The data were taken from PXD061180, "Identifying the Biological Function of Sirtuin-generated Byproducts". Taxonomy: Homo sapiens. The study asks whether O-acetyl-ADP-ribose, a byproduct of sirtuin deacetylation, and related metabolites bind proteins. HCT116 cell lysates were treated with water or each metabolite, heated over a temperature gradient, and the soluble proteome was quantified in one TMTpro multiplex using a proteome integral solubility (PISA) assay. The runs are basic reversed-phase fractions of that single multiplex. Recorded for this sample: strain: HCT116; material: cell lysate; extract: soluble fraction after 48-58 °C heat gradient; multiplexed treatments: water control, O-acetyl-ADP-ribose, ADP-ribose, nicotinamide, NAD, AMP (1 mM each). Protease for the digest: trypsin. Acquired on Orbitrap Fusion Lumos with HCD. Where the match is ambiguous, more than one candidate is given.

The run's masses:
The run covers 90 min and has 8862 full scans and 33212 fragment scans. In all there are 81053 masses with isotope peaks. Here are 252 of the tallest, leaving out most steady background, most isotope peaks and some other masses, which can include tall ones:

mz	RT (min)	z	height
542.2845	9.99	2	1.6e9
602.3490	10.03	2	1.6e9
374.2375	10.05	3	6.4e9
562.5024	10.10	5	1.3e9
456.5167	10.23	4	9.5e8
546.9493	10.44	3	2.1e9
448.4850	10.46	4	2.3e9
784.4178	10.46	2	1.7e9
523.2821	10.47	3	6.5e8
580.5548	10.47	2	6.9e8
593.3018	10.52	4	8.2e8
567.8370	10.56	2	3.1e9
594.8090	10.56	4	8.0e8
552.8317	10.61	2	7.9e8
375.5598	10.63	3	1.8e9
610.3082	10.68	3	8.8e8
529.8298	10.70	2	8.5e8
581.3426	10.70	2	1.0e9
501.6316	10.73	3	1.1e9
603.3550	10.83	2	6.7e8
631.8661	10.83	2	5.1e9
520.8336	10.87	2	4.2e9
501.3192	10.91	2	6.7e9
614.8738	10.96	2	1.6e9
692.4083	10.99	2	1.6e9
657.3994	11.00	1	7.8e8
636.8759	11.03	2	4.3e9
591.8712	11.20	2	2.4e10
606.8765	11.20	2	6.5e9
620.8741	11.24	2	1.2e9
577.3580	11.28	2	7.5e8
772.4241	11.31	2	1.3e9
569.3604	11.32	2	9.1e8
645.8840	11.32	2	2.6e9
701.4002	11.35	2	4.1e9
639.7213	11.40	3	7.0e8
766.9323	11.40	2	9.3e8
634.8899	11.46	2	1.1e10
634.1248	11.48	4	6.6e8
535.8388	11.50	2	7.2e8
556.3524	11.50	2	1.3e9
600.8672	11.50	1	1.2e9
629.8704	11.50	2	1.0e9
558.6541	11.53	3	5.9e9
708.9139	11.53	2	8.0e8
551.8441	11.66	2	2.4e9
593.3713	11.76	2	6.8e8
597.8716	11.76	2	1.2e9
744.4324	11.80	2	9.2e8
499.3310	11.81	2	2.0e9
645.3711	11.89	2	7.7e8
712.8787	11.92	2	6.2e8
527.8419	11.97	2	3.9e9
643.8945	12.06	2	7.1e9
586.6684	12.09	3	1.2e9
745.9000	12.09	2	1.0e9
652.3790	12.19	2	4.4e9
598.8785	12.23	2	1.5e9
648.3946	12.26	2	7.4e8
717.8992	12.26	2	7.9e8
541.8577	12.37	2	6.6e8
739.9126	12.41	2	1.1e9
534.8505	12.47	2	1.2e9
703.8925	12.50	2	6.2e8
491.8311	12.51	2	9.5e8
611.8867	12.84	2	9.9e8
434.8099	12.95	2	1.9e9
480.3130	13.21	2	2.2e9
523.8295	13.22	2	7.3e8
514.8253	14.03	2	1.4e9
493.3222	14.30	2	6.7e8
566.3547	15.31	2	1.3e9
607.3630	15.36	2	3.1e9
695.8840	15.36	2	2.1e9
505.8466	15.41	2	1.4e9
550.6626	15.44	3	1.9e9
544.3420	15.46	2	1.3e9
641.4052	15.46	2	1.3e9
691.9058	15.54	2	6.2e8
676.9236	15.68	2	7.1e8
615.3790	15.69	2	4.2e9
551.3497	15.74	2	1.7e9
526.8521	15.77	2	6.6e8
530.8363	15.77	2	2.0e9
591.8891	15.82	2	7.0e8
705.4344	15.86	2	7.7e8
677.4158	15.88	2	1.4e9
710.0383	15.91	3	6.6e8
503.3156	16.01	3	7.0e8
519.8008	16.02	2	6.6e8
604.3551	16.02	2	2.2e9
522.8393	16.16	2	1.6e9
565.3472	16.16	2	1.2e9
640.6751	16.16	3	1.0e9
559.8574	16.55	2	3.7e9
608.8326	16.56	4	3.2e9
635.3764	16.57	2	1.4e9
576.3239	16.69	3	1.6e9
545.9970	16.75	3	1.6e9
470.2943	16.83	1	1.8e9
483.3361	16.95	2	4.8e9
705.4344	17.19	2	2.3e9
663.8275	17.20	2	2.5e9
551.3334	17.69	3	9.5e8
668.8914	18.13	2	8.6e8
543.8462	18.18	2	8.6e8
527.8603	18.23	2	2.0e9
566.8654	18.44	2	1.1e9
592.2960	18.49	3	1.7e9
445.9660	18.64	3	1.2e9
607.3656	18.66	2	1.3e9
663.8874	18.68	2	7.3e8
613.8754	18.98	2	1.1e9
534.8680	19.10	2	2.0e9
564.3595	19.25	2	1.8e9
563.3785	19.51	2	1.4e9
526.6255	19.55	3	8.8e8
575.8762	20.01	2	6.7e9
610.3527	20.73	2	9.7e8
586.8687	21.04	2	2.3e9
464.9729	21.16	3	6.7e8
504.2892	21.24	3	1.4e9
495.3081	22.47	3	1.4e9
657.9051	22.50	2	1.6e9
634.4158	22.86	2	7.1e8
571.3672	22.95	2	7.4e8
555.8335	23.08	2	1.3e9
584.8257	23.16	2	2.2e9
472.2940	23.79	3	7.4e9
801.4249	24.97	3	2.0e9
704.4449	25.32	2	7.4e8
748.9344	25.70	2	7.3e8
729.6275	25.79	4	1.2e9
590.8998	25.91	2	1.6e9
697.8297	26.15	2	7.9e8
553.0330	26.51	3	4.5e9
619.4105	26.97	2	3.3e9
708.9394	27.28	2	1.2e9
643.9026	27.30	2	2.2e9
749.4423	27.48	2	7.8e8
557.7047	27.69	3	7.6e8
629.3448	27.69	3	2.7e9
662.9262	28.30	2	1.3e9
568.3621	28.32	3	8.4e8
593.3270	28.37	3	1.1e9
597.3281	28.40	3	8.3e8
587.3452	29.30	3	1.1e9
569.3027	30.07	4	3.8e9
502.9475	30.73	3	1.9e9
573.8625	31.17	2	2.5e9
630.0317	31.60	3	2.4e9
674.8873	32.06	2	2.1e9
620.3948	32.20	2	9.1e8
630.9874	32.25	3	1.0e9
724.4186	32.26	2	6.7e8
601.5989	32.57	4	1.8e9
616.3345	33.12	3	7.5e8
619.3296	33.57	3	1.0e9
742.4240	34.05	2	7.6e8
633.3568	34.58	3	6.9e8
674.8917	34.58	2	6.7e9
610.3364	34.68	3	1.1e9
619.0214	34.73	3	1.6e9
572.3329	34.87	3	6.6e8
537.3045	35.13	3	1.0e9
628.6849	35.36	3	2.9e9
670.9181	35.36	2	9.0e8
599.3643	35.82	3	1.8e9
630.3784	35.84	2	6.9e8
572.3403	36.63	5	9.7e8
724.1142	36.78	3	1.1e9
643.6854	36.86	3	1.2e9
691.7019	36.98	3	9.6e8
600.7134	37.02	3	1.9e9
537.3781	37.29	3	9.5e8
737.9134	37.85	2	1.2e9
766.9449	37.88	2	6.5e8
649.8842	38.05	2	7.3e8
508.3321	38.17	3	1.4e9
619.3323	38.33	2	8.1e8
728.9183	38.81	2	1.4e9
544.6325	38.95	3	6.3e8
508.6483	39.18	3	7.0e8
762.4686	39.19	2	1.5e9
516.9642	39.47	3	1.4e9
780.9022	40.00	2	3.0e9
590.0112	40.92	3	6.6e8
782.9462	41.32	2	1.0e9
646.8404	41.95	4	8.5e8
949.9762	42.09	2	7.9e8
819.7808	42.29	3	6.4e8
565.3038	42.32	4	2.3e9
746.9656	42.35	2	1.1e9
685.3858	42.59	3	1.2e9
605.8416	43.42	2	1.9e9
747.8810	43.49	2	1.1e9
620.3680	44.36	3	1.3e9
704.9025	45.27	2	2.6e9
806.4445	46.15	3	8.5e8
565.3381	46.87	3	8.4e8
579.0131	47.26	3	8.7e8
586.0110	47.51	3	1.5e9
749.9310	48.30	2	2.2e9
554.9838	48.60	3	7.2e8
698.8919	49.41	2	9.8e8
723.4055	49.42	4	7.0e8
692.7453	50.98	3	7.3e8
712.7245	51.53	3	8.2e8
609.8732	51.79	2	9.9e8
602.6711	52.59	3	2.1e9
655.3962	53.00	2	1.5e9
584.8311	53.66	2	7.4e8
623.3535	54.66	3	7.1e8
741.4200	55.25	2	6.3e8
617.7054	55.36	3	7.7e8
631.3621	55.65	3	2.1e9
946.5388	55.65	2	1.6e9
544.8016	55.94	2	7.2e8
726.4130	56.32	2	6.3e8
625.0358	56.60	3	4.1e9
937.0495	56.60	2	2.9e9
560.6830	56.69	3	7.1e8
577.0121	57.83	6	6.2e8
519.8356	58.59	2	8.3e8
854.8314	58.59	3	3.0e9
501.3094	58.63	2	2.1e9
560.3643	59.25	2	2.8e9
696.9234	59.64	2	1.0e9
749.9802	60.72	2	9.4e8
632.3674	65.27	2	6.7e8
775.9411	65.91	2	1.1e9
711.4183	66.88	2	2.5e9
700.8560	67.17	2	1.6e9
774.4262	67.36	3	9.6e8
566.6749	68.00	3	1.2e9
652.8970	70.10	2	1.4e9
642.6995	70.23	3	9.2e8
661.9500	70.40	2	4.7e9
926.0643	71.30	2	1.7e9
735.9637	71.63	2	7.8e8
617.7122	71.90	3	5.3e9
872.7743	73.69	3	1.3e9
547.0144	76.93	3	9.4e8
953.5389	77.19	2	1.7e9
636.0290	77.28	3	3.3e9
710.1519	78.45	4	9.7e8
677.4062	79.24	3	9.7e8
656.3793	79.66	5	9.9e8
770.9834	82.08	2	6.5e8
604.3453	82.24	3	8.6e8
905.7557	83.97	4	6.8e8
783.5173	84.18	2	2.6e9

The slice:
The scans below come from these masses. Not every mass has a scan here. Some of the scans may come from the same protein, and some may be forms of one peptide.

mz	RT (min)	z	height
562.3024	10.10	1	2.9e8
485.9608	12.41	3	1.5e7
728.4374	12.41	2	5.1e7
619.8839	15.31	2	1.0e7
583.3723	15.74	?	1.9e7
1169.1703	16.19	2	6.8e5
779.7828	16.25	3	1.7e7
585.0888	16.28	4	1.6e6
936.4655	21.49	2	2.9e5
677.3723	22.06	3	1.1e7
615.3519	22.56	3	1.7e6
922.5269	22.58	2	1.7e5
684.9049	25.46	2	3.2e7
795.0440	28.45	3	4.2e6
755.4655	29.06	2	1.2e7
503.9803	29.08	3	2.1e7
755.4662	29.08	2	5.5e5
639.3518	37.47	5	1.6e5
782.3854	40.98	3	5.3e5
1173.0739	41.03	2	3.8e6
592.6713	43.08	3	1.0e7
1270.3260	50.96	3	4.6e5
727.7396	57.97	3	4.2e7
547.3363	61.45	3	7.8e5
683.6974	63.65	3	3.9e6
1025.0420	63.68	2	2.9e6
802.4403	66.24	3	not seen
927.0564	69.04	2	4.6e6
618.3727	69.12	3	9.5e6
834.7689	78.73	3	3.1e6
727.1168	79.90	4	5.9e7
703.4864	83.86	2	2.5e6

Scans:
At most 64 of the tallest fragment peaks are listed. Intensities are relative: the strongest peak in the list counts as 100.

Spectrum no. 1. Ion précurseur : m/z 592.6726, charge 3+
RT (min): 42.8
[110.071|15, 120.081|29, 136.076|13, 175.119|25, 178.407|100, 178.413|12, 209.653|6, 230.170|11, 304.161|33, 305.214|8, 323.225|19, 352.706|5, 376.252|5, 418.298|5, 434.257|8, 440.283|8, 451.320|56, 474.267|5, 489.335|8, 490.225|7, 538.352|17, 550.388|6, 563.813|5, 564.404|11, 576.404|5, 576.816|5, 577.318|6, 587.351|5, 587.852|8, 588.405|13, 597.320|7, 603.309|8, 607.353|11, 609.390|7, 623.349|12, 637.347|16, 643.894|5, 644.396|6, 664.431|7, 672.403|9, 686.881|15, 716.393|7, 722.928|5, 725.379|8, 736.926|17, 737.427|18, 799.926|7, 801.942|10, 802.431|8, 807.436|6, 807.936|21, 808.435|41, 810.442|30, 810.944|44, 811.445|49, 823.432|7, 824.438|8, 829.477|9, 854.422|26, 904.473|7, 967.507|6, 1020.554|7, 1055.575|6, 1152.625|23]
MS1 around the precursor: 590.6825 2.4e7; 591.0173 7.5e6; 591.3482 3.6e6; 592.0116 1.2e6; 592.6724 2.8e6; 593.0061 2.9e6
Top hit: [TMTpro]-YRPPELLLGEER
How sure: 99%
Fragment ions: 136.076 is imm. Y, 175.119 is y1+, 304.161 is y2+, 305.214 is whole tag, 352.706 is b3-NH3++, 440.283 is a1+, 474.267 is b5++, 490.225 is y4+, 576.816 is y10++, 577.318 is y10++ M+1, 587.351 is b7++, 603.309 is y5+, 607.353 is b2-NH3+, 643.894 is b8++, 644.396 is b8++ M+1, 672.403 is b9++, 716.393 is y6+, 736.926 is b10++, 737.427 is b10++ M+1, 829.477 is y7+, 1055.575 is y9+, 1152.625 is y10+

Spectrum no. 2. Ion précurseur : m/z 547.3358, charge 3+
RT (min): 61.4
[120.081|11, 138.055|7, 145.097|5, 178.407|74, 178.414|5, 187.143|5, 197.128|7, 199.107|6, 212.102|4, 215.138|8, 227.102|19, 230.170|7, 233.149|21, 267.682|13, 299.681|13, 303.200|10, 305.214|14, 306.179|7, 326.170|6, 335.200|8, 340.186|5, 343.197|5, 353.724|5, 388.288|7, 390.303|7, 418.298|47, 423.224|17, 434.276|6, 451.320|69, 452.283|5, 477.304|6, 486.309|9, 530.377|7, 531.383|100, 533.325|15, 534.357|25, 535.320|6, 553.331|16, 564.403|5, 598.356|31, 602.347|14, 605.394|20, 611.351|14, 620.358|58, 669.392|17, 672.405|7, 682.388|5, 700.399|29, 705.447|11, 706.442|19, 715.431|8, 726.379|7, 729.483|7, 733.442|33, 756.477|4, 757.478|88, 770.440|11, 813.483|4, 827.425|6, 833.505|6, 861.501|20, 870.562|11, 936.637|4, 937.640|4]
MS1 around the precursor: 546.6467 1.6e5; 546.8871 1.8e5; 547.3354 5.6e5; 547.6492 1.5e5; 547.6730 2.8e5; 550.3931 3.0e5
Top hit: [TMTpro]-IIPEITAM[Oxidation]K[TMTpro]
How sure: 99%
Fragment ions: 267.682 is y2-CH4SO++, 299.681 is y2++, 303.200 is y3-CH4SO++, 305.214 is whole tag, 335.200 is y3++, 340.186 is int(IPE), 390.303 is a1+, 418.298 is b1+, 451.320 is y1+, 531.383 is b2+, 534.357 is y2-CH4SO+, 598.356 is y2+, 605.394 is y3-CH4SO+, 669.392 is y3+, 706.442 is y4-CH4SO+, 729.483 is a4+, 757.478 is b4+, 770.440 is y4+, 870.562 is b5+

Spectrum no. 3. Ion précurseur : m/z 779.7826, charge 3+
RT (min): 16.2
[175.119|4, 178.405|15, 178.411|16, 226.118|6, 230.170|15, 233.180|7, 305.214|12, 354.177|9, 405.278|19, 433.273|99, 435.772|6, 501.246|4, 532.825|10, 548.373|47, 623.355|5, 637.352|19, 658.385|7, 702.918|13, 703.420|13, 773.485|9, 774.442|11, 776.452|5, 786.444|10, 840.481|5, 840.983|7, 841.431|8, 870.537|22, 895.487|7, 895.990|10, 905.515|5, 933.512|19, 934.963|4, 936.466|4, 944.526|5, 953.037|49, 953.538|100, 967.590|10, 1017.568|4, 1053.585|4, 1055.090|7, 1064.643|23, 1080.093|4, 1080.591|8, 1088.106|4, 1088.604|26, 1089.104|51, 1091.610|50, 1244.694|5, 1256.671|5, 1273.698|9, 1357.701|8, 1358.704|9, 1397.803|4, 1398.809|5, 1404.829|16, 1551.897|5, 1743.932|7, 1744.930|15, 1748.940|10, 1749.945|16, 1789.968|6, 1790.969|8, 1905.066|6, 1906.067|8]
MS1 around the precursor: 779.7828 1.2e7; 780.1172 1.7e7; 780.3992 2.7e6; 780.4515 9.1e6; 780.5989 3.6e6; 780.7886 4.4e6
Top hit: [TMTpro]-QPQQFPSRPPPPQPK[TMTpro]
How sure: 99%
Fragment ions: 226.118 is int(PQ), 305.214 is whole tag, 354.177 is int(PQQ), 405.278 is a1+, 433.273 is b1+, 435.772 is y5++, 501.246 is int(PQQF), 532.825 is y7++, 548.373 is y2+, 637.352 is b8++, 658.385 is b3+, 702.918 is y10++, 703.420 is y10++ M+1, 773.485 is y4+, 776.452 is y11++, 786.444 is b4+, 840.481 is y12++, 840.983 is y12++ M+1, 870.537 is y5+, 895.487 is b13++, 895.990 is y13-NH3++, 905.515 is a5+, 933.512 is b5+, 944.526 is y14-NH3++, 953.037 is y14++, 953.538 is y14++ M+1, 967.590 is y6+, 1064.643 is y7+, 1256.671 is b8-NH3+, 1273.698 is b8+, 1404.829 is y10+, 1551.897 is y11+, 1789.968 is b13+, 1790.969 is b13+ M+1, 1905.066 is y14+, 1906.067 is y14+ M+1

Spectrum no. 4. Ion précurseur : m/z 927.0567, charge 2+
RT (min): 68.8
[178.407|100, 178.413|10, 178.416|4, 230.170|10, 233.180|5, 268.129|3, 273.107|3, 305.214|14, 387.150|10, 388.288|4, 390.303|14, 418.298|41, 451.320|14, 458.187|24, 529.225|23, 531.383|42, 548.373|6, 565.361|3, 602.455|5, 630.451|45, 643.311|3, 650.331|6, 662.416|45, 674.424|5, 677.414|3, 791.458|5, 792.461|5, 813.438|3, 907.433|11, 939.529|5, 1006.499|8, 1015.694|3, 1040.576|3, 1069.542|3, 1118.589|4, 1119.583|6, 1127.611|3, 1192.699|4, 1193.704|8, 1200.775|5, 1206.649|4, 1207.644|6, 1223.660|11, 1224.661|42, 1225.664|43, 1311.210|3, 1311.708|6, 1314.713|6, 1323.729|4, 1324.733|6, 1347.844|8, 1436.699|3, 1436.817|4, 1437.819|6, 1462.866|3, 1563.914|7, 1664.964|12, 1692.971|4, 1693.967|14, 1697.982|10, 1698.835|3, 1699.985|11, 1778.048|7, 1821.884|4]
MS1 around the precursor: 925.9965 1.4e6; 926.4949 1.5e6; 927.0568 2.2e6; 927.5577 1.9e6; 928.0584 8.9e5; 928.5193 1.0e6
Top hit: [TMTpro]-ILVPSTFEPNK[TMTpro]
How sure: 99%
Fragment ions: 305.214 is whole tag, 390.303 is a1+, 418.298 is b1+, 451.320 is y1+, 531.383 is b2+, 565.361 is y2+, 602.455 is a3+, 630.451 is b3+, 662.416 is y3+, 791.458 is y4+, 1223.660 is y8+

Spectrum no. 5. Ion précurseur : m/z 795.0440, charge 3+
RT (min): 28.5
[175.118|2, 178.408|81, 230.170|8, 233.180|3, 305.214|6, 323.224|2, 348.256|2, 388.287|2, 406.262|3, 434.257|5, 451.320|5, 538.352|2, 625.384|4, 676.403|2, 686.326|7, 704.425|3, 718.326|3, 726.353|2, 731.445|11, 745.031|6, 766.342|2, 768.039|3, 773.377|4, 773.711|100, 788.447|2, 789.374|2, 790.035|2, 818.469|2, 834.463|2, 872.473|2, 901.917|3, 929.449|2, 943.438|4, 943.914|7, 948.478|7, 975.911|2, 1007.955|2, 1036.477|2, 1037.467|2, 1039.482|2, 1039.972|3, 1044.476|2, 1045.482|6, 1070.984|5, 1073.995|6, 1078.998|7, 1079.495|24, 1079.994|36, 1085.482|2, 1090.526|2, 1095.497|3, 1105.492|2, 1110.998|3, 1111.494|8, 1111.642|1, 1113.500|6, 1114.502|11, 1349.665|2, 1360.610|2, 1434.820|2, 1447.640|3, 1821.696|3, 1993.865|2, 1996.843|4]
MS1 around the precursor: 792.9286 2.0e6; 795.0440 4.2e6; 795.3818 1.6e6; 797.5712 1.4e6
Top hit: [TMTpro]-EM[Oxidation]QNLSFQDC[Carbamidomethyl]YSSK[TMTpro] + a sodium ion in place of a proton (+21.982 Da) (site open)
How sure: 40%
Fragment ions: 305.214 is whole tag, 406.262 is a1+, 434.257 is b1+, 451.320 is y1+, 538.352 is y2+, 625.384 is y3+, 773.711 is precursor-CH4SO+++, 788.447 is y4+, 789.374 is precursor-NH3+++, 901.917 is y12++, 948.478 is y5+, 1085.482 is y6+, 1360.610 is y8+, 1447.640 is y9+

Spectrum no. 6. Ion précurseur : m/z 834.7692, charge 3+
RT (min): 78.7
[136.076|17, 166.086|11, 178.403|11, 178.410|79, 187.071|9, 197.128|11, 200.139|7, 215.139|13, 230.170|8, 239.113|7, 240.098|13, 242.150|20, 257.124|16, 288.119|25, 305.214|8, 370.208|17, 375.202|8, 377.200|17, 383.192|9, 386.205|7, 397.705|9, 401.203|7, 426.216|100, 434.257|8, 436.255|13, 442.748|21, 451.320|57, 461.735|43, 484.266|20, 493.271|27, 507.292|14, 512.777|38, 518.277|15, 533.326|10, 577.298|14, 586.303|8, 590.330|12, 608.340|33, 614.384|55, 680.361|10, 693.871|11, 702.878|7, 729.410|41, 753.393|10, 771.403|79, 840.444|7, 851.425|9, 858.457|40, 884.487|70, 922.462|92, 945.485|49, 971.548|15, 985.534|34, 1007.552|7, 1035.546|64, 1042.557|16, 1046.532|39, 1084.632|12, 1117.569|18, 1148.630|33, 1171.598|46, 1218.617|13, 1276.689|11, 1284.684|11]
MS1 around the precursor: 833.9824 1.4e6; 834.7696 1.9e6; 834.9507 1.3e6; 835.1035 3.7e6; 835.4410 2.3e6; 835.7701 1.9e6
Top hit: [TMTpro]-MATYLTGELTATSEDYK[TMTpro]
How sure: 99%
Fragment ions: 136.076 is imm. Y, 187.071 is int(GE), 197.128 is int(LT-H2O), 215.139 is int(LT), 288.119 is int(TGE), 305.214 is whole tag, 401.203 is int(LTGE), 436.255 is b1+, 451.320 is y1+, 507.292 is b2+, 590.330 is b3-H2O+, 608.340 is b3+, 614.384 is y2+, 729.410 is y3+, 753.393 is b4-H2O+, 771.403 is b4+, 840.444 is y4-H2O+, 858.457 is y4+, 884.487 is b5+, 945.485 is y5+, 985.534 is b6+, 1042.557 is b7+, 1046.532 is y6+, 1117.569 is y7+, 1171.598 is b8+, 1218.617 is y8+, 1284.684 is b9+

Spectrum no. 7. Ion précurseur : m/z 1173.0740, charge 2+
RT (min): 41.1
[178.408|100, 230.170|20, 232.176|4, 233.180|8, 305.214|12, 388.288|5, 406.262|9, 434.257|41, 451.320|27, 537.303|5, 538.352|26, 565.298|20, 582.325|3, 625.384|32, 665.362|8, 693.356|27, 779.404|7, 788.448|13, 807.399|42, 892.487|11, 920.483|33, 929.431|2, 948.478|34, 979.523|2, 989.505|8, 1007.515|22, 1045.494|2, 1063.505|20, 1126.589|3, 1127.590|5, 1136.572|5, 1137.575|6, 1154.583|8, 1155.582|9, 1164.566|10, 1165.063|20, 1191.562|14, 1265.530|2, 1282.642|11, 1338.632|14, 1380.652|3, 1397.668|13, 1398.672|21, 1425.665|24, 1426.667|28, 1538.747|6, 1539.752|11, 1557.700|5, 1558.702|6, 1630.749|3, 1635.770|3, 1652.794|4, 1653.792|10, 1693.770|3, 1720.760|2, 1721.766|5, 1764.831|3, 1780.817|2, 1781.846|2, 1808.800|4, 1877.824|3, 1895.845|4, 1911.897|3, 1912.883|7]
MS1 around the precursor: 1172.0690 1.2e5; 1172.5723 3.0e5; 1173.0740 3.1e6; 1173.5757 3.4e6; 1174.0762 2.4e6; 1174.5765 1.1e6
Top hit: [TMTpro]-EMQNLSFQDC[Carbamidomethyl]YSSK[TMTpro]
How sure: 99%
Fragment ions: 305.214 is whole tag, 406.262 is a1+, 434.257 is b1+, 451.320 is y1+, 537.303 is a2+, 538.352 is y2+, 565.298 is b2+, 625.384 is y3+, 665.362 is a3+, 693.356 is b3+, 779.404 is a4+, 788.448 is y4+, 807.399 is b4+, 892.487 is a5+, 920.483 is b5+, 948.478 is y5+, 979.523 is a6+, 989.505 is b6-H2O+, 1007.515 is b6+, 1045.494 is y6-H2O+, 1063.505 is y6+, 1126.589 is a7+, 1136.572 is b7-H2O+, 1137.575 is b7-H2O+ M+1, 1154.583 is b7+, 1155.582 is b7+ M+1, 1164.566 is precursor-NH3++, 1165.063 is precursor-NH3++ M+1, 1191.562 is y7+, 1282.642 is b8+, 1338.632 is y8+, 1380.652 is b9-NH3+, 1397.668 is b9+, 1398.672 is b9+ M+1, 1425.665 is y9+, 1426.667 is y9+ M+1, 1538.747 is y10+, 1539.752 is y10+ M+1, 1557.700 is b10+, 1558.702 is b10+ M+1, 1635.770 is y11-NH3+, 1652.794 is y11+, 1720.760 is b11+, 1911.897 is y13+

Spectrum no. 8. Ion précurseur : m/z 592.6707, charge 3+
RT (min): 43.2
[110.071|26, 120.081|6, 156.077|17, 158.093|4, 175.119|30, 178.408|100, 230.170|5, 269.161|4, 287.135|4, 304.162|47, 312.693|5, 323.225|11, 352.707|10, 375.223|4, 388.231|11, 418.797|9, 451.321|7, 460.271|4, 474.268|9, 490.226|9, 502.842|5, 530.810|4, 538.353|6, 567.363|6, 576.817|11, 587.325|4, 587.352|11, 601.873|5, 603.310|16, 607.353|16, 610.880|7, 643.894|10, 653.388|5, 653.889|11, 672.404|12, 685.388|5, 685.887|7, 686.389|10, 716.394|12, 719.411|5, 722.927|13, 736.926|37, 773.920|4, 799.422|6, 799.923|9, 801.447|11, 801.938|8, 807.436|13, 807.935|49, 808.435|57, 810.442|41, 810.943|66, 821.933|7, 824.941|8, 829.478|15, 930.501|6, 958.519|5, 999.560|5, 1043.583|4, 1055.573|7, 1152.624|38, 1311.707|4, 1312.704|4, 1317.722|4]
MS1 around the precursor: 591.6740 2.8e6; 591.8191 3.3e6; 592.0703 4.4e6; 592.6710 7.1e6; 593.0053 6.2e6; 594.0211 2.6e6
Same precursor as scan 1 and at about the same time. Recurring here: scan 1's y2+, y4+, y5+, y6+, y7+, y9+, y10+ and y10++.
Top hit: [TMTpro]-YRPPELLLGEER
How sure: 99%
Fragment ions: 158.093 is y1-NH3+, 175.119 is y1+, 287.135 is y2-NH3+, 304.162 is y2+, 312.693 is b2++, 352.707 is b3-NH3++, 474.268 is b5++, 490.226 is y4+, 530.810 is b6++, 576.817 is y10++, 587.352 is b7++, 603.310 is y5+, 607.353 is b2-NH3+, 643.894 is b8++, 672.404 is b9++, 716.394 is y6+, 736.926 is b10++, 801.447 is b11++, 829.478 is y7+, 930.501 is b5-NH3+, 958.519 is y8+, 1043.583 is b6-NH3+, 1055.573 is y9+, 1152.624 is y10+

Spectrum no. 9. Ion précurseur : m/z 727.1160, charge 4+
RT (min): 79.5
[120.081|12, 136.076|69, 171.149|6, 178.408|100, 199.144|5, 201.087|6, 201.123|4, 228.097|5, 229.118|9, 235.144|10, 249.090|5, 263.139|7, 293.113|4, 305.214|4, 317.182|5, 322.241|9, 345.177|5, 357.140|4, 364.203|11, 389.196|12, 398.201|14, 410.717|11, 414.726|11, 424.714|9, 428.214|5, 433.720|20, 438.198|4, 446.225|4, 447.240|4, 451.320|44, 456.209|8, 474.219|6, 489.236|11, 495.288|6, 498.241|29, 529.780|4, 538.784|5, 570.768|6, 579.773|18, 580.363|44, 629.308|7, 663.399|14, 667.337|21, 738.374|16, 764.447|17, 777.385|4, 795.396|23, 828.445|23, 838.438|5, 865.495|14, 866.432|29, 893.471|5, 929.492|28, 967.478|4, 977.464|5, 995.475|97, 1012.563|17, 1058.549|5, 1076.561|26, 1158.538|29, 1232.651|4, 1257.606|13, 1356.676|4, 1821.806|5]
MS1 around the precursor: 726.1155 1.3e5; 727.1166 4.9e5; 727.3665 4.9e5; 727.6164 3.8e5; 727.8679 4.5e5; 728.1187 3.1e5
Top hit: not identified

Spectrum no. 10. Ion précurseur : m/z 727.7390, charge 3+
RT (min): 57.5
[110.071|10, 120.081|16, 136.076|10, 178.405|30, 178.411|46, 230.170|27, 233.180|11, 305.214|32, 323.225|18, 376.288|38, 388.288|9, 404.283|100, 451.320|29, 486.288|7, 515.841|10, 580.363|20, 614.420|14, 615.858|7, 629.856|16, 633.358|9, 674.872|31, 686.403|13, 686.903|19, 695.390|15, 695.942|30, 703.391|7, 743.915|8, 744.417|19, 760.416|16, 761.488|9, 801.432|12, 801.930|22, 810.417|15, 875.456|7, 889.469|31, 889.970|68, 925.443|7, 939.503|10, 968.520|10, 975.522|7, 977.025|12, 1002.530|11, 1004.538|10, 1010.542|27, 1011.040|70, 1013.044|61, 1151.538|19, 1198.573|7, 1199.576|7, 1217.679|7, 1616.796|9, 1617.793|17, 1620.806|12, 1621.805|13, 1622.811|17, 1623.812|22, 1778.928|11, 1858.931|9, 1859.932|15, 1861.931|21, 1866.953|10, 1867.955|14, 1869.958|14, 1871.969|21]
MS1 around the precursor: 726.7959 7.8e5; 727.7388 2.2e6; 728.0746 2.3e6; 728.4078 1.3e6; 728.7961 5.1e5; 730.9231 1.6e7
Top hit: [TMTpro]-VPLFIRPEDDDEK[TMTpro]
How sure: 99%
Fragment ions: 120.081 is imm. F, 305.214 is whole tag, 376.288 is a1+, 404.283 is b1+, 451.320 is y1+, 515.841 is b6++, 580.363 is y2+, 614.420 is b3+, 686.403 is b9++, 686.903 is b9++ M+1, 695.390 is y3+, 743.915 is b10++, 761.488 is b4+, 801.432 is b11++, 801.930 is b11++ M+1, 810.417 is y4+, 889.469 is y12++, 925.443 is y5+, 1151.538 is y7+

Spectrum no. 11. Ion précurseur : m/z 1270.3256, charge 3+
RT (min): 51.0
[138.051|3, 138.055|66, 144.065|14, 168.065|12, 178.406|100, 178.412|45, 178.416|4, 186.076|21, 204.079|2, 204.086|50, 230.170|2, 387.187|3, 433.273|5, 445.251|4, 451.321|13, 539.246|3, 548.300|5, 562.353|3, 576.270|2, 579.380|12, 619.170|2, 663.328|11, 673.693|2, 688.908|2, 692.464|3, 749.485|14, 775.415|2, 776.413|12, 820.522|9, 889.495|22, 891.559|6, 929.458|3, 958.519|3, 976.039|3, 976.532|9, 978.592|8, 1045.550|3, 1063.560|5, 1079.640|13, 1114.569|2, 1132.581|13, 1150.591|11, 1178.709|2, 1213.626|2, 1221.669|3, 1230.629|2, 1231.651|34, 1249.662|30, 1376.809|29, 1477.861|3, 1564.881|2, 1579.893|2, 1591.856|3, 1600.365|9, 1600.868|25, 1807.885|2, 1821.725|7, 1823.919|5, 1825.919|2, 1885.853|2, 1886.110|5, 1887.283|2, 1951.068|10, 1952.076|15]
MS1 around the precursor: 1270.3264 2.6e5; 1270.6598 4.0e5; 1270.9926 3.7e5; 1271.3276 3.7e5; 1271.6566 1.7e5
Top hit: [TMTpro]-QDDLISSSVPSTTSTPTVTSAAGLQK[TMTpro] with O-linked sugar of composition HexNAc3 (+609.238 Da) (unlocalised)
How sure: 90%
Fragment ions: 138.055 is HexNAc fragment oxonium, 144.065 is HexNAc fragment oxonium, 168.065 is HexNAc-2H2O oxonium, 186.076 is HexNAc-H2O oxonium, 204.086 is HexNAc oxonium, 387.187 is int(PSTT), 433.273 is b1+, 451.321 is y1+, 548.300 is b2+, 562.353 is y2-NH3+, 579.380 is y2+, 663.328 is b3+, 688.908 is y11++, 692.464 is y3+, 749.485 is y4+, 776.413 is b4+, 820.522 is y5+, 889.495 is b5+, 891.559 is y6+, 958.519 is b6-H2O+, 976.039 is y17++, 976.532 is b6+, 978.592 is y7+, 1045.550 is b7-H2O+, 1063.560 is b7+, 1079.640 is y8+, 1132.581 is b8-H2O+, 1150.591 is b8+, 1178.709 is y9+, 1221.669 is a9+, 1231.651 is b9-H2O+, 1249.662 is b9+, 1376.809 is y11+, 1477.861 is y12+, 1564.881 is y13+, 1600.365 is Y0++, 1600.868 is Y0++ M+1, 1823.919 is b15+, 1951.068 is y17+, 1952.076 is y17+ M+1

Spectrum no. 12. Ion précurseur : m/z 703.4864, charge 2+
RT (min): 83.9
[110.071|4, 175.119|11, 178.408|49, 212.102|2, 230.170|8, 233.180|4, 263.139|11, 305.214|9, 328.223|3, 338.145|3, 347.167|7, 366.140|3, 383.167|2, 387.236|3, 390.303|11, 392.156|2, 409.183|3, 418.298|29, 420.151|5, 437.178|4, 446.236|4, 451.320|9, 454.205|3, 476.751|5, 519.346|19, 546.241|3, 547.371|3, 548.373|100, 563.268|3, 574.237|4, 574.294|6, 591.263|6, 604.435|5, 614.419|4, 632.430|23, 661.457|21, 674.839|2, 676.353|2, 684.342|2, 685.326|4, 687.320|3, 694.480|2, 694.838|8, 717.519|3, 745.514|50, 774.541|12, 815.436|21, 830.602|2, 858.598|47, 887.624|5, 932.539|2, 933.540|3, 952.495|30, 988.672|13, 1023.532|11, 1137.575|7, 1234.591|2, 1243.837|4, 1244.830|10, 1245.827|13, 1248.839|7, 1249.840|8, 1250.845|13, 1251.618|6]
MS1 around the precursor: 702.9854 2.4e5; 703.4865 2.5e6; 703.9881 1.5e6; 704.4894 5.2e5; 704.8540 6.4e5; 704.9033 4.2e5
Top hit: [TMTpro]-ITILLPK[TMTpro]
How sure: 99%
Fragment ions: 305.214 is whole tag, 328.223 is int(TIL), 390.303 is a1+, 418.298 is b1+, 451.320 is y1+, 519.346 is b2+, 548.373 is y2+, 604.435 is a3+, 614.419 is b3-H2O+, 632.430 is b3+, 661.457 is y3+, 694.480 is precursor-H2O++, 717.519 is a4+, 745.514 is b4+, 774.541 is y4+, 830.602 is a5+, 858.598 is b5+, 887.624 is y5+, 988.672 is y6+

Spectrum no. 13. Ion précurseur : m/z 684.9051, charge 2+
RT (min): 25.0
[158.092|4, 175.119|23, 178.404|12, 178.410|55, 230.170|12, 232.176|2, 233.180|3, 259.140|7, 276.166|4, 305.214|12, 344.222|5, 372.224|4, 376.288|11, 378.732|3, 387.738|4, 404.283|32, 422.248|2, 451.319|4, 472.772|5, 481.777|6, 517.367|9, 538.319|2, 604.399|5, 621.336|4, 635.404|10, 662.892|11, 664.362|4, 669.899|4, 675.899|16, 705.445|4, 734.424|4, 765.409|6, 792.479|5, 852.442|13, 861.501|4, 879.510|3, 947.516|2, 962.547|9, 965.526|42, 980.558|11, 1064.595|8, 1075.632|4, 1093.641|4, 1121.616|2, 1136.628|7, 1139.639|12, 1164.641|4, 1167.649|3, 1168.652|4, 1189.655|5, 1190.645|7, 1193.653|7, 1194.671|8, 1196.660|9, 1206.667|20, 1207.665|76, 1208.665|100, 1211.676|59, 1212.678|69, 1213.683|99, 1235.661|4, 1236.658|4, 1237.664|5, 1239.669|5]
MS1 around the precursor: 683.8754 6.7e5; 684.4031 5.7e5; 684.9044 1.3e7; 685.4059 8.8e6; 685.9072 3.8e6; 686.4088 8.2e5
Top hit: [TMTpro]-VLSTSSTLTR
How sure: 99%
Fragment ions: 158.092 is y1-NH3+, 175.119 is y1+, 259.140 is y2-NH3+, 276.166 is y2+, 305.214 is whole tag, 372.224 is y3-NH3+, 376.288 is a1+, 404.283 is b1+, 517.367 is b2+, 604.399 is b3+, 664.362 is y6+, 675.899 is precursor-H2O++, 705.445 is b4+, 765.409 is y7+, 792.479 is b5+, 852.442 is y8+, 861.501 is b6-H2O+, 879.510 is b6+, 947.516 is y9-H2O+, 962.547 is b7-H2O+, 965.526 is y9+, 980.558 is b7+, 1075.632 is b8-H2O+, 1093.641 is b8+

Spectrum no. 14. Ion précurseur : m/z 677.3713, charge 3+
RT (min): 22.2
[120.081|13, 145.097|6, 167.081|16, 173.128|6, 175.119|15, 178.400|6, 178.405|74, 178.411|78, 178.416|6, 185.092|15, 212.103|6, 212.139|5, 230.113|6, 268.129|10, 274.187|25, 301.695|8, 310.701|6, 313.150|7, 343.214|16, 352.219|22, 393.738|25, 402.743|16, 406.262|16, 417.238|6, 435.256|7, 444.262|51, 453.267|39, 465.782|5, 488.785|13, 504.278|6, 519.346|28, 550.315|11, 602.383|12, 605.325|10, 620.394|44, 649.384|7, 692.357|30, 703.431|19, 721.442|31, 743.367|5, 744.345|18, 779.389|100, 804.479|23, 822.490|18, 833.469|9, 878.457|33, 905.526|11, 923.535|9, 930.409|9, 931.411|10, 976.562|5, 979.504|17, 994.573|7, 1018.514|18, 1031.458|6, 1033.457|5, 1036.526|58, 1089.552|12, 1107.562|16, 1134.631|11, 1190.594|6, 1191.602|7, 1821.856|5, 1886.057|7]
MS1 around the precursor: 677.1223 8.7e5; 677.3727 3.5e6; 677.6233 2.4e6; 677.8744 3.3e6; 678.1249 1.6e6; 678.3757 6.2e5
Top hit: [TMTpro]-TLTTTTAGTVSSTTEVR
How sure: 99%
Fragment ions: 175.119 is y1+, 212.103 is int(TAG-H2O), 230.113 is int(TAG), 274.187 is y2+, 406.262 is b1+, 417.238 is int(LTTT), 504.278 is y4+, 519.346 is b2+, 602.383 is b3-H2O+, 605.325 is y5+, 620.394 is b3+, 692.357 is y6+, 703.431 is b4-H2O+, 721.442 is b4+, 779.389 is y7+, 804.479 is b5-H2O+, 822.490 is b5+, 878.457 is y8+, 905.526 is b6-H2O+, 923.535 is b6+, 976.562 is b7-H2O+, 979.504 is y9+, 994.573 is b7+, 1018.514 is y10-H2O+, 1036.526 is y10+, 1089.552 is y11-H2O+, 1107.562 is y11+, 1134.631 is b9-H2O+, 1190.594 is y12-H2O+, 1191.602 is y12-H2O+ M+1

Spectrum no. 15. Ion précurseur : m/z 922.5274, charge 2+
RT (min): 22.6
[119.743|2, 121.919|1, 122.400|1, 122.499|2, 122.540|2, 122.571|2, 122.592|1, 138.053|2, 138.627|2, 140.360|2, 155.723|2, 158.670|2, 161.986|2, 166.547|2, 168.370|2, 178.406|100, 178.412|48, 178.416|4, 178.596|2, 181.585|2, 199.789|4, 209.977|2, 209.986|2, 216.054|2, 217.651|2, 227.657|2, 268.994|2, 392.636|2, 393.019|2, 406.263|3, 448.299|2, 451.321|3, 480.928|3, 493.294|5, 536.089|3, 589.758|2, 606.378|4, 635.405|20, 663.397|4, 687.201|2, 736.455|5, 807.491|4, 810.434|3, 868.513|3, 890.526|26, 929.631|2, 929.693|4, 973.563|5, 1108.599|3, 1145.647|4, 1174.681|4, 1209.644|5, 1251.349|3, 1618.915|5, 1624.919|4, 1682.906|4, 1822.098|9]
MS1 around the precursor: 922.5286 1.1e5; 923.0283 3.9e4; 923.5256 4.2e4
Top hit: [TMTpro]-TSLGM[Oxidation]VQATPSK[TMTpro]
How sure: 99%
Fragment ions: 406.263 is b1+, 451.321 is y1+, 493.294 is b2+, 606.378 is b3+, 635.405 is y3+, 663.397 is b4+, 736.455 is y4+, 807.491 is y5+, 810.434 is b5+, 890.526 is precursor-CH4SO++, 973.563 is b7-CH4SO+, 1108.599 is b8+, 1145.647 is b9-CH4SO+, 1174.681 is y9-CH4SO+, 1209.644 is b9+

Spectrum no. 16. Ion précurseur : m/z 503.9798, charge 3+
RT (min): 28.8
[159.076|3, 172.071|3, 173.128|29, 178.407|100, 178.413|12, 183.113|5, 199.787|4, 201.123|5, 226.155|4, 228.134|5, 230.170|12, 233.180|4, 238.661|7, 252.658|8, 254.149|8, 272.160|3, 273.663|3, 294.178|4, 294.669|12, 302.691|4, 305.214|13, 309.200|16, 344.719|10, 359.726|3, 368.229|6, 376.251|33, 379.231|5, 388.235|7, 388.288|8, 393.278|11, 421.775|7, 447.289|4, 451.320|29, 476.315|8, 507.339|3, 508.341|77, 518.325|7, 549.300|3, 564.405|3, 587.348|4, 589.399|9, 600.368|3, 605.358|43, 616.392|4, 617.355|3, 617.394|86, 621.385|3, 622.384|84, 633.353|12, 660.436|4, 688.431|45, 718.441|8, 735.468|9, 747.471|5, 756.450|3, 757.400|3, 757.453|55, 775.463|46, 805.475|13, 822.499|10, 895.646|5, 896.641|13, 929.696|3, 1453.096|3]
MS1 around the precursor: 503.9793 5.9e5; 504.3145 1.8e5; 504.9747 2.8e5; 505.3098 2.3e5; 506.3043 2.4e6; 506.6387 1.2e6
Top hit: [TMTpro]-AQLASLNGK[TMTpro]
How sure: 99%
Fragment ions: 159.076 is int(AS), 172.071 is int(NG), 173.128 is int(SL-CO), 183.113 is int(SL-H2O), 201.123 is int(SL), 228.134 is int(LN), 254.149 is int(LAS-H2O), 272.160 is int(LAS), 305.214 is whole tag, 359.726 is y4-NH3++, 376.251 is b1+, 451.320 is y1+, 476.315 is a2+, 508.341 is y2+, 589.399 is a3+, 600.368 is b3-NH3+, 605.358 is y3-NH3+, 617.394 is b3+, 622.384 is y3+, 660.436 is a4+, 688.431 is b4+, 718.441 is y4-NH3+, 735.468 is y4+, 747.471 is a5+, 757.453 is b5-H2O+, 775.463 is b5+, 805.475 is y5-NH3+, 822.499 is y5+

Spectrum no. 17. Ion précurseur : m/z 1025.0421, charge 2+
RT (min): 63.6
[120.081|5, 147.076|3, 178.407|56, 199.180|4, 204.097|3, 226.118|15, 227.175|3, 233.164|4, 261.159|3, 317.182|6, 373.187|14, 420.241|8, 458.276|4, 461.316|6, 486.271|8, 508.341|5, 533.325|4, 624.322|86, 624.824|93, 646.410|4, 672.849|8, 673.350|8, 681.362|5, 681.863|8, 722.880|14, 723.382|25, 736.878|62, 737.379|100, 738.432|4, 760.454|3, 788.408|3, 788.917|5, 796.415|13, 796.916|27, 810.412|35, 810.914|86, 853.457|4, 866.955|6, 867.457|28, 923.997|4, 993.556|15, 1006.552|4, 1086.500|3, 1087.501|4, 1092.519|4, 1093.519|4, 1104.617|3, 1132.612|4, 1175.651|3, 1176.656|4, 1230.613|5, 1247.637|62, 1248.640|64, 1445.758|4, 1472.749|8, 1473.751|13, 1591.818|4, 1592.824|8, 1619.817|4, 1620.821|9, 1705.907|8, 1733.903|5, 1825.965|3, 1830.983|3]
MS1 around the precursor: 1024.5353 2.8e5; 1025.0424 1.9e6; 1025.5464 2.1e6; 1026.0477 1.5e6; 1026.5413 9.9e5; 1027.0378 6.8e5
Top hit: [TMTpro]-RPTEIC[Carbamidomethyl]ADPQFIIGGA
How sure: 99%
Fragment ions: 120.081 is imm. F, 147.076 is y2+, 204.097 is y3+, 317.182 is y4+, 373.187 is int(PQF), 461.316 is b1+, 486.271 is int(PQFI), 624.322 is b8++, 624.824 is b8++ M+1, 672.849 is b9++, 673.350 is b9++ M+1, 736.878 is b10++, 737.379 is b10++ M+1, 810.412 is b11++, 866.955 is b12++, 1104.617 is a7+, 1132.612 is b7+, 1230.613 is b8-NH3+, 1247.637 is b8+, 1248.640 is b8+ M+1, 1472.749 is b10+, 1473.751 is b10+ M+1, 1591.818 is a11+, 1619.817 is b11+

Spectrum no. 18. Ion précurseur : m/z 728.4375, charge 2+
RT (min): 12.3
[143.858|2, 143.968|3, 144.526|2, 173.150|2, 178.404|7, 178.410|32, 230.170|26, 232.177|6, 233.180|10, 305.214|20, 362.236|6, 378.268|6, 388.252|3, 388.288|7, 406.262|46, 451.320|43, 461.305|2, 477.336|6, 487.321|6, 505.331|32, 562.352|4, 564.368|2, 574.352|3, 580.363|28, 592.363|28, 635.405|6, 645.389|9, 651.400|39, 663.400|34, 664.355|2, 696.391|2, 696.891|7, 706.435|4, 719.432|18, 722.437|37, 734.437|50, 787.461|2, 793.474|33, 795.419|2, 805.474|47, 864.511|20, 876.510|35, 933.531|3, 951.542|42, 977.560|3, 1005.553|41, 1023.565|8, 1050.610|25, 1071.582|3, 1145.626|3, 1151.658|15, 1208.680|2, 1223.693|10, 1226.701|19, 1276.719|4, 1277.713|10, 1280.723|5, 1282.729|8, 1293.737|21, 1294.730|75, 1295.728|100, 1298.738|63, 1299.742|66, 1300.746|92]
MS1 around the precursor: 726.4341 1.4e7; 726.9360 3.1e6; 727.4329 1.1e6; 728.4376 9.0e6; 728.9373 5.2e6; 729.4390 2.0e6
Top hit: [TMTpro]-TVSAAAAEK[TMTpro]
How sure: 99%
Fragment ions: 305.214 is whole tag, 378.268 is a1+, 406.262 is b1+, 451.320 is y1+, 477.336 is a2+, 487.321 is b2-H2O+, 505.331 is b2+, 562.352 is y2-H2O+, 564.368 is a3+, 574.352 is b3-H2O+, 580.363 is y2+, 592.363 is b3+, 635.405 is a4+, 645.389 is b4-H2O+, 651.400 is y3+, 663.400 is b4+, 719.432 is precursor-H2O++, 722.437 is y4+, 734.437 is b5+, 787.461 is b6-H2O+, 793.474 is y5+, 805.474 is b6+, 864.511 is y6+, 876.510 is b7+, 933.531 is y7-H2O+, 951.542 is y7+, 977.560 is a8+, 1005.553 is b8+, 1050.610 is y8+

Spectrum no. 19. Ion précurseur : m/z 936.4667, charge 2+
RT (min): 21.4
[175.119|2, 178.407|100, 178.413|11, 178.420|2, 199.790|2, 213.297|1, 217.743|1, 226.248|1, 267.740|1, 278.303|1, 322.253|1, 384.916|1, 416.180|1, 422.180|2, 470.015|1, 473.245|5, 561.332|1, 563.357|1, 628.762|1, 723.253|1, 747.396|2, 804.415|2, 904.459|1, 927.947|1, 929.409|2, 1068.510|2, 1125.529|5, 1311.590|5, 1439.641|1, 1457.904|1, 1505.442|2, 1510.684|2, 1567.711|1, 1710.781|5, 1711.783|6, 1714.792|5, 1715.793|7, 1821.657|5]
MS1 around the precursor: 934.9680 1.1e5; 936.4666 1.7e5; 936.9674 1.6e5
Top hit: [TMTpro]-GAQGEGPYSSLVSC[Carbamidomethyl]R
How sure: 90%
Fragment ions: 175.119 is y1+, 422.180 is y3+, 561.332 is b3+, 747.396 is b5+, 804.415 is b6+, 927.947 is precursor-NH3++, 1068.510 is y9+, 1125.529 is y10+, 1311.590 is y12+, 1439.641 is y13+, 1510.684 is y14+

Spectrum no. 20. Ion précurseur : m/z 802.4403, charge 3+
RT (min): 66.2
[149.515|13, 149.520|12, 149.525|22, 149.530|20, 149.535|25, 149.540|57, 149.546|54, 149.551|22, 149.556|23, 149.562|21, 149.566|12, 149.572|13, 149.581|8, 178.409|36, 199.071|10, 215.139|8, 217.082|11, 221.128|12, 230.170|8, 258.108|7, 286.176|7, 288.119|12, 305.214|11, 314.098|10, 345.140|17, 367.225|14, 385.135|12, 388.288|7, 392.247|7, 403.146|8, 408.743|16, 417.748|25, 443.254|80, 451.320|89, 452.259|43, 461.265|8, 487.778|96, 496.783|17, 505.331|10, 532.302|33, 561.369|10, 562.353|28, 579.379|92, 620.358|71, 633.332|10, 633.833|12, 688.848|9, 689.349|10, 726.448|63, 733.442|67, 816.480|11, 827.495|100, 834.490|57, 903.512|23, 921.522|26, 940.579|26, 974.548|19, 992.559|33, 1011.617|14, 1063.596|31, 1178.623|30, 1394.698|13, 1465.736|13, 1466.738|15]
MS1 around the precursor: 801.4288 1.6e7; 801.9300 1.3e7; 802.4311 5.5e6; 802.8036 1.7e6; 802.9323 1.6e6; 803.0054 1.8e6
Top hit: [TMTpro]-SIDITSAADSEAITFQK[TMTpro]
How sure: 99%
Fragment ions: 199.071 is int(SE-H2O), 215.139 is int(IT), 217.082 is int(SE), 258.108 is int(AAD), 286.176 is int(AIT), 288.119 is int(SEA), 305.214 is whole tag, 345.140 is int(SAAD), 392.247 is b1+, 403.146 is int(ADSE), 443.254 is int(IDIT), 451.320 is y1+, 505.331 is b2+, 561.369 is y2-H2O+, 562.353 is y2-NH3+, 579.379 is y2+, 620.358 is b3+, 726.448 is y3+, 733.442 is b4+, 816.480 is b5-H2O+, 827.495 is y4+, 834.490 is b5+, 903.512 is b6-H2O+, 921.522 is b6+, 940.579 is y5+, 974.548 is b7-H2O+, 992.559 is b7+, 1011.617 is y6+, 1063.596 is b8+, 1178.623 is b9+, 1394.698 is b11+, 1465.736 is b12+, 1466.738 is b12+ M+1

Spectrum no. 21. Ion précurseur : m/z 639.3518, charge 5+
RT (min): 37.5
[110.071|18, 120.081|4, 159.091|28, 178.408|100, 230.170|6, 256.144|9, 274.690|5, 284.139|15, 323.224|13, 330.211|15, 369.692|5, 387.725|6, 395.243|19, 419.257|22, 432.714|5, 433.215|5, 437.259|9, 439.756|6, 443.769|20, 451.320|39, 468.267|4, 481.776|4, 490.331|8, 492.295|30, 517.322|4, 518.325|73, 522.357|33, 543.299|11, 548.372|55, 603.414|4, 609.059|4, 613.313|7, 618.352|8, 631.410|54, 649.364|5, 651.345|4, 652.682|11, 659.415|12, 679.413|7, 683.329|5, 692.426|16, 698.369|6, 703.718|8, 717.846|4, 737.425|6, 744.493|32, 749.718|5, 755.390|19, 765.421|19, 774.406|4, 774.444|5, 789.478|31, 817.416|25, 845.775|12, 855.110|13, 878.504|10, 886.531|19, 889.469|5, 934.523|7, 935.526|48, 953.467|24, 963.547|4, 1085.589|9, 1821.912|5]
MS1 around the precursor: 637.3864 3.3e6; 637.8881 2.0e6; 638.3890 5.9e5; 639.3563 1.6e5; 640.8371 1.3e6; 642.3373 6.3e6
Top hit: [TMTpro]-RGIDGVDGVK[TMTpro]GEM[Oxidation]GYPGLPGC[Carbamidomethyl]K[TMTpro] with an M+2 precursor
How sure: 40%
Other candidates: [TMTpro]-RGIDGVDGVK[TMTpro]GEMGYP[Oxidation]GLPGC[Carbamidomethyl]K[TMTpro] with an M+2 precursor, probability 20%
Same sequence; the site is what is uncertain.
Fragment ions under the best match: 439.756 is y5++, 451.320 is y1+, 468.267 is y6++, 651.345 is y3-NH3+, 765.421 is y4+, 878.504 is y5+, 935.526 is y6+

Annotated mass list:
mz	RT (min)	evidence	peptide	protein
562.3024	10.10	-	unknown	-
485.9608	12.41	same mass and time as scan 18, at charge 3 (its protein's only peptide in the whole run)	[TMTpro]-TVSAAAAEK[TMTpro]	NUDCD3 (rests on one peptide)
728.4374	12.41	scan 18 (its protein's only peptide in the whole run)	[TMTpro]-TVSAAAAEK[TMTpro]	NUDCD3 (rests on one peptide)
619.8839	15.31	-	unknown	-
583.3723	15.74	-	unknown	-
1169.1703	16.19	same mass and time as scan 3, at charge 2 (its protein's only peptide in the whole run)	[TMTpro]-QPQQFPSRPPPPQPK[TMTpro]	ADAM9 (rests on one peptide)
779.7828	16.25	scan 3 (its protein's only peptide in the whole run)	[TMTpro]-QPQQFPSRPPPPQPK[TMTpro]	ADAM9 (rests on one peptide)
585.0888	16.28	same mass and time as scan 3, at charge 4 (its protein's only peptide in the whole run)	[TMTpro]-QPQQFPSRPPPPQPK[TMTpro]	ADAM9 (rests on one peptide)
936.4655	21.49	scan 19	[TMTpro]-GAQGEGPYSSLVSC[Carbamidomethyl]R	ITGB4
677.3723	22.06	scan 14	[TMTpro]-TLTTTTAGTVSSTTEVR	PPP1R12A
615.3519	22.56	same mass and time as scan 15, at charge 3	[TMTpro]-TSLGM[Oxidation]VQATPSK[TMTpro]	BUB1
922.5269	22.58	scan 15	[TMTpro]-TSLGM[Oxidation]VQATPSK[TMTpro]	BUB1
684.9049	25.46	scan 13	[TMTpro]-VLSTSSTLTR	ITGB4
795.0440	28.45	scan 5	[TMTpro]-EM[Oxidation]QNLSFQDC[Carbamidomethyl]YSSK[TMTpro] with a sodium ion in place of a proton (+21.982 Da); the site is not settled (only a guess)	ECHS1, if the peptide is right
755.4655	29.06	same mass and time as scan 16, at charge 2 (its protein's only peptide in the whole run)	[TMTpro]-AQLASLNGK[TMTpro]	DCK (rests on one peptide)
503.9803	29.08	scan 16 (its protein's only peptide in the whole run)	[TMTpro]-AQLASLNGK[TMTpro]	DCK (rests on one peptide)
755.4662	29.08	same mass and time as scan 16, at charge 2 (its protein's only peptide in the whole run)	[TMTpro]-AQLASLNGK[TMTpro]	DCK (rests on one peptide)
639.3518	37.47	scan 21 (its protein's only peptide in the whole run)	[TMTpro]-RGIDGVDGVK[TMTpro]GEM[Oxidation]GYPGLPGC[Carbamidomethyl]K[TMTpro] with an M+2 precursor (only a guess)	COL6A1, if the peptide is right (rests on one peptide)
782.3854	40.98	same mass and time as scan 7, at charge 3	[TMTpro]-EMQNLSFQDC[Carbamidomethyl]YSSK[TMTpro]	ECHS1
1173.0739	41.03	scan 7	[TMTpro]-EMQNLSFQDC[Carbamidomethyl]YSSK[TMTpro]	ECHS1
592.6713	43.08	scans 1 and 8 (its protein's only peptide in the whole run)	[TMTpro]-YRPPELLLGEER	CDK13 (or a close relative) (rests on one peptide)
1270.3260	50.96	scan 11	[TMTpro]-QDDLISSSVPSTTSTPTVTSAAGLQK[TMTpro] with O-linked sugar of composition HexNAc3 (+609.238 Da); the site is not settled	PPP1R12A
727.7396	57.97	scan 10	[TMTpro]-VPLFIRPEDDDEK[TMTpro]	ITGB4
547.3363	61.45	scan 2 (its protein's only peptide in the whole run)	[TMTpro]-IIPEITAM[Oxidation]K[TMTpro]	TOP2B (rests on one peptide)
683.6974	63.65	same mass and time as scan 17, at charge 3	[TMTpro]-RPTEIC[Carbamidomethyl]ADPQFIIGGA	CAPN2
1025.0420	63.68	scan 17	[TMTpro]-RPTEIC[Carbamidomethyl]ADPQFIIGGA	CAPN2
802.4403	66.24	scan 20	[TMTpro]-SIDITSAADSEAITFQK[TMTpro]	CAPN2
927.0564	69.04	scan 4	[TMTpro]-ILVPSTFEPNK[TMTpro]	CAPN2
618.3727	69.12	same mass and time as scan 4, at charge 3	[TMTpro]-ILVPSTFEPNK[TMTpro]	CAPN2
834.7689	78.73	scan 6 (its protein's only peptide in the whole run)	[TMTpro]-MATYLTGELTATSEDYK[TMTpro]	BLOC1S2 (rests on one peptide)
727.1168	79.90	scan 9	unknown	-
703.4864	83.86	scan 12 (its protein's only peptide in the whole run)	[TMTpro]-ITILLPK[TMTpro]	POLR3GL (rests on one peptide)

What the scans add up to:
- Scans 4, 17 and 20: 3 peptides of Calpain-2 catalytic subunit (CAPN2, P17655). These scans cover residues 77-92, 241-257 and 483-493 of its 700 residues.
- Scans 10, 13 and 19: 3 peptides of Integrin beta-4 (ITGB4, P16144). These scans cover residues 946-958, 1200-1214 and 1481-1490 of its 1822 residues.
- Scans 11 and 14: 2 peptides of Protein phosphatase 1 regulatory subunit 12A (PPP1R12A, O14974). These scans cover residues 559-584 and 647-663 of its 1030 residues.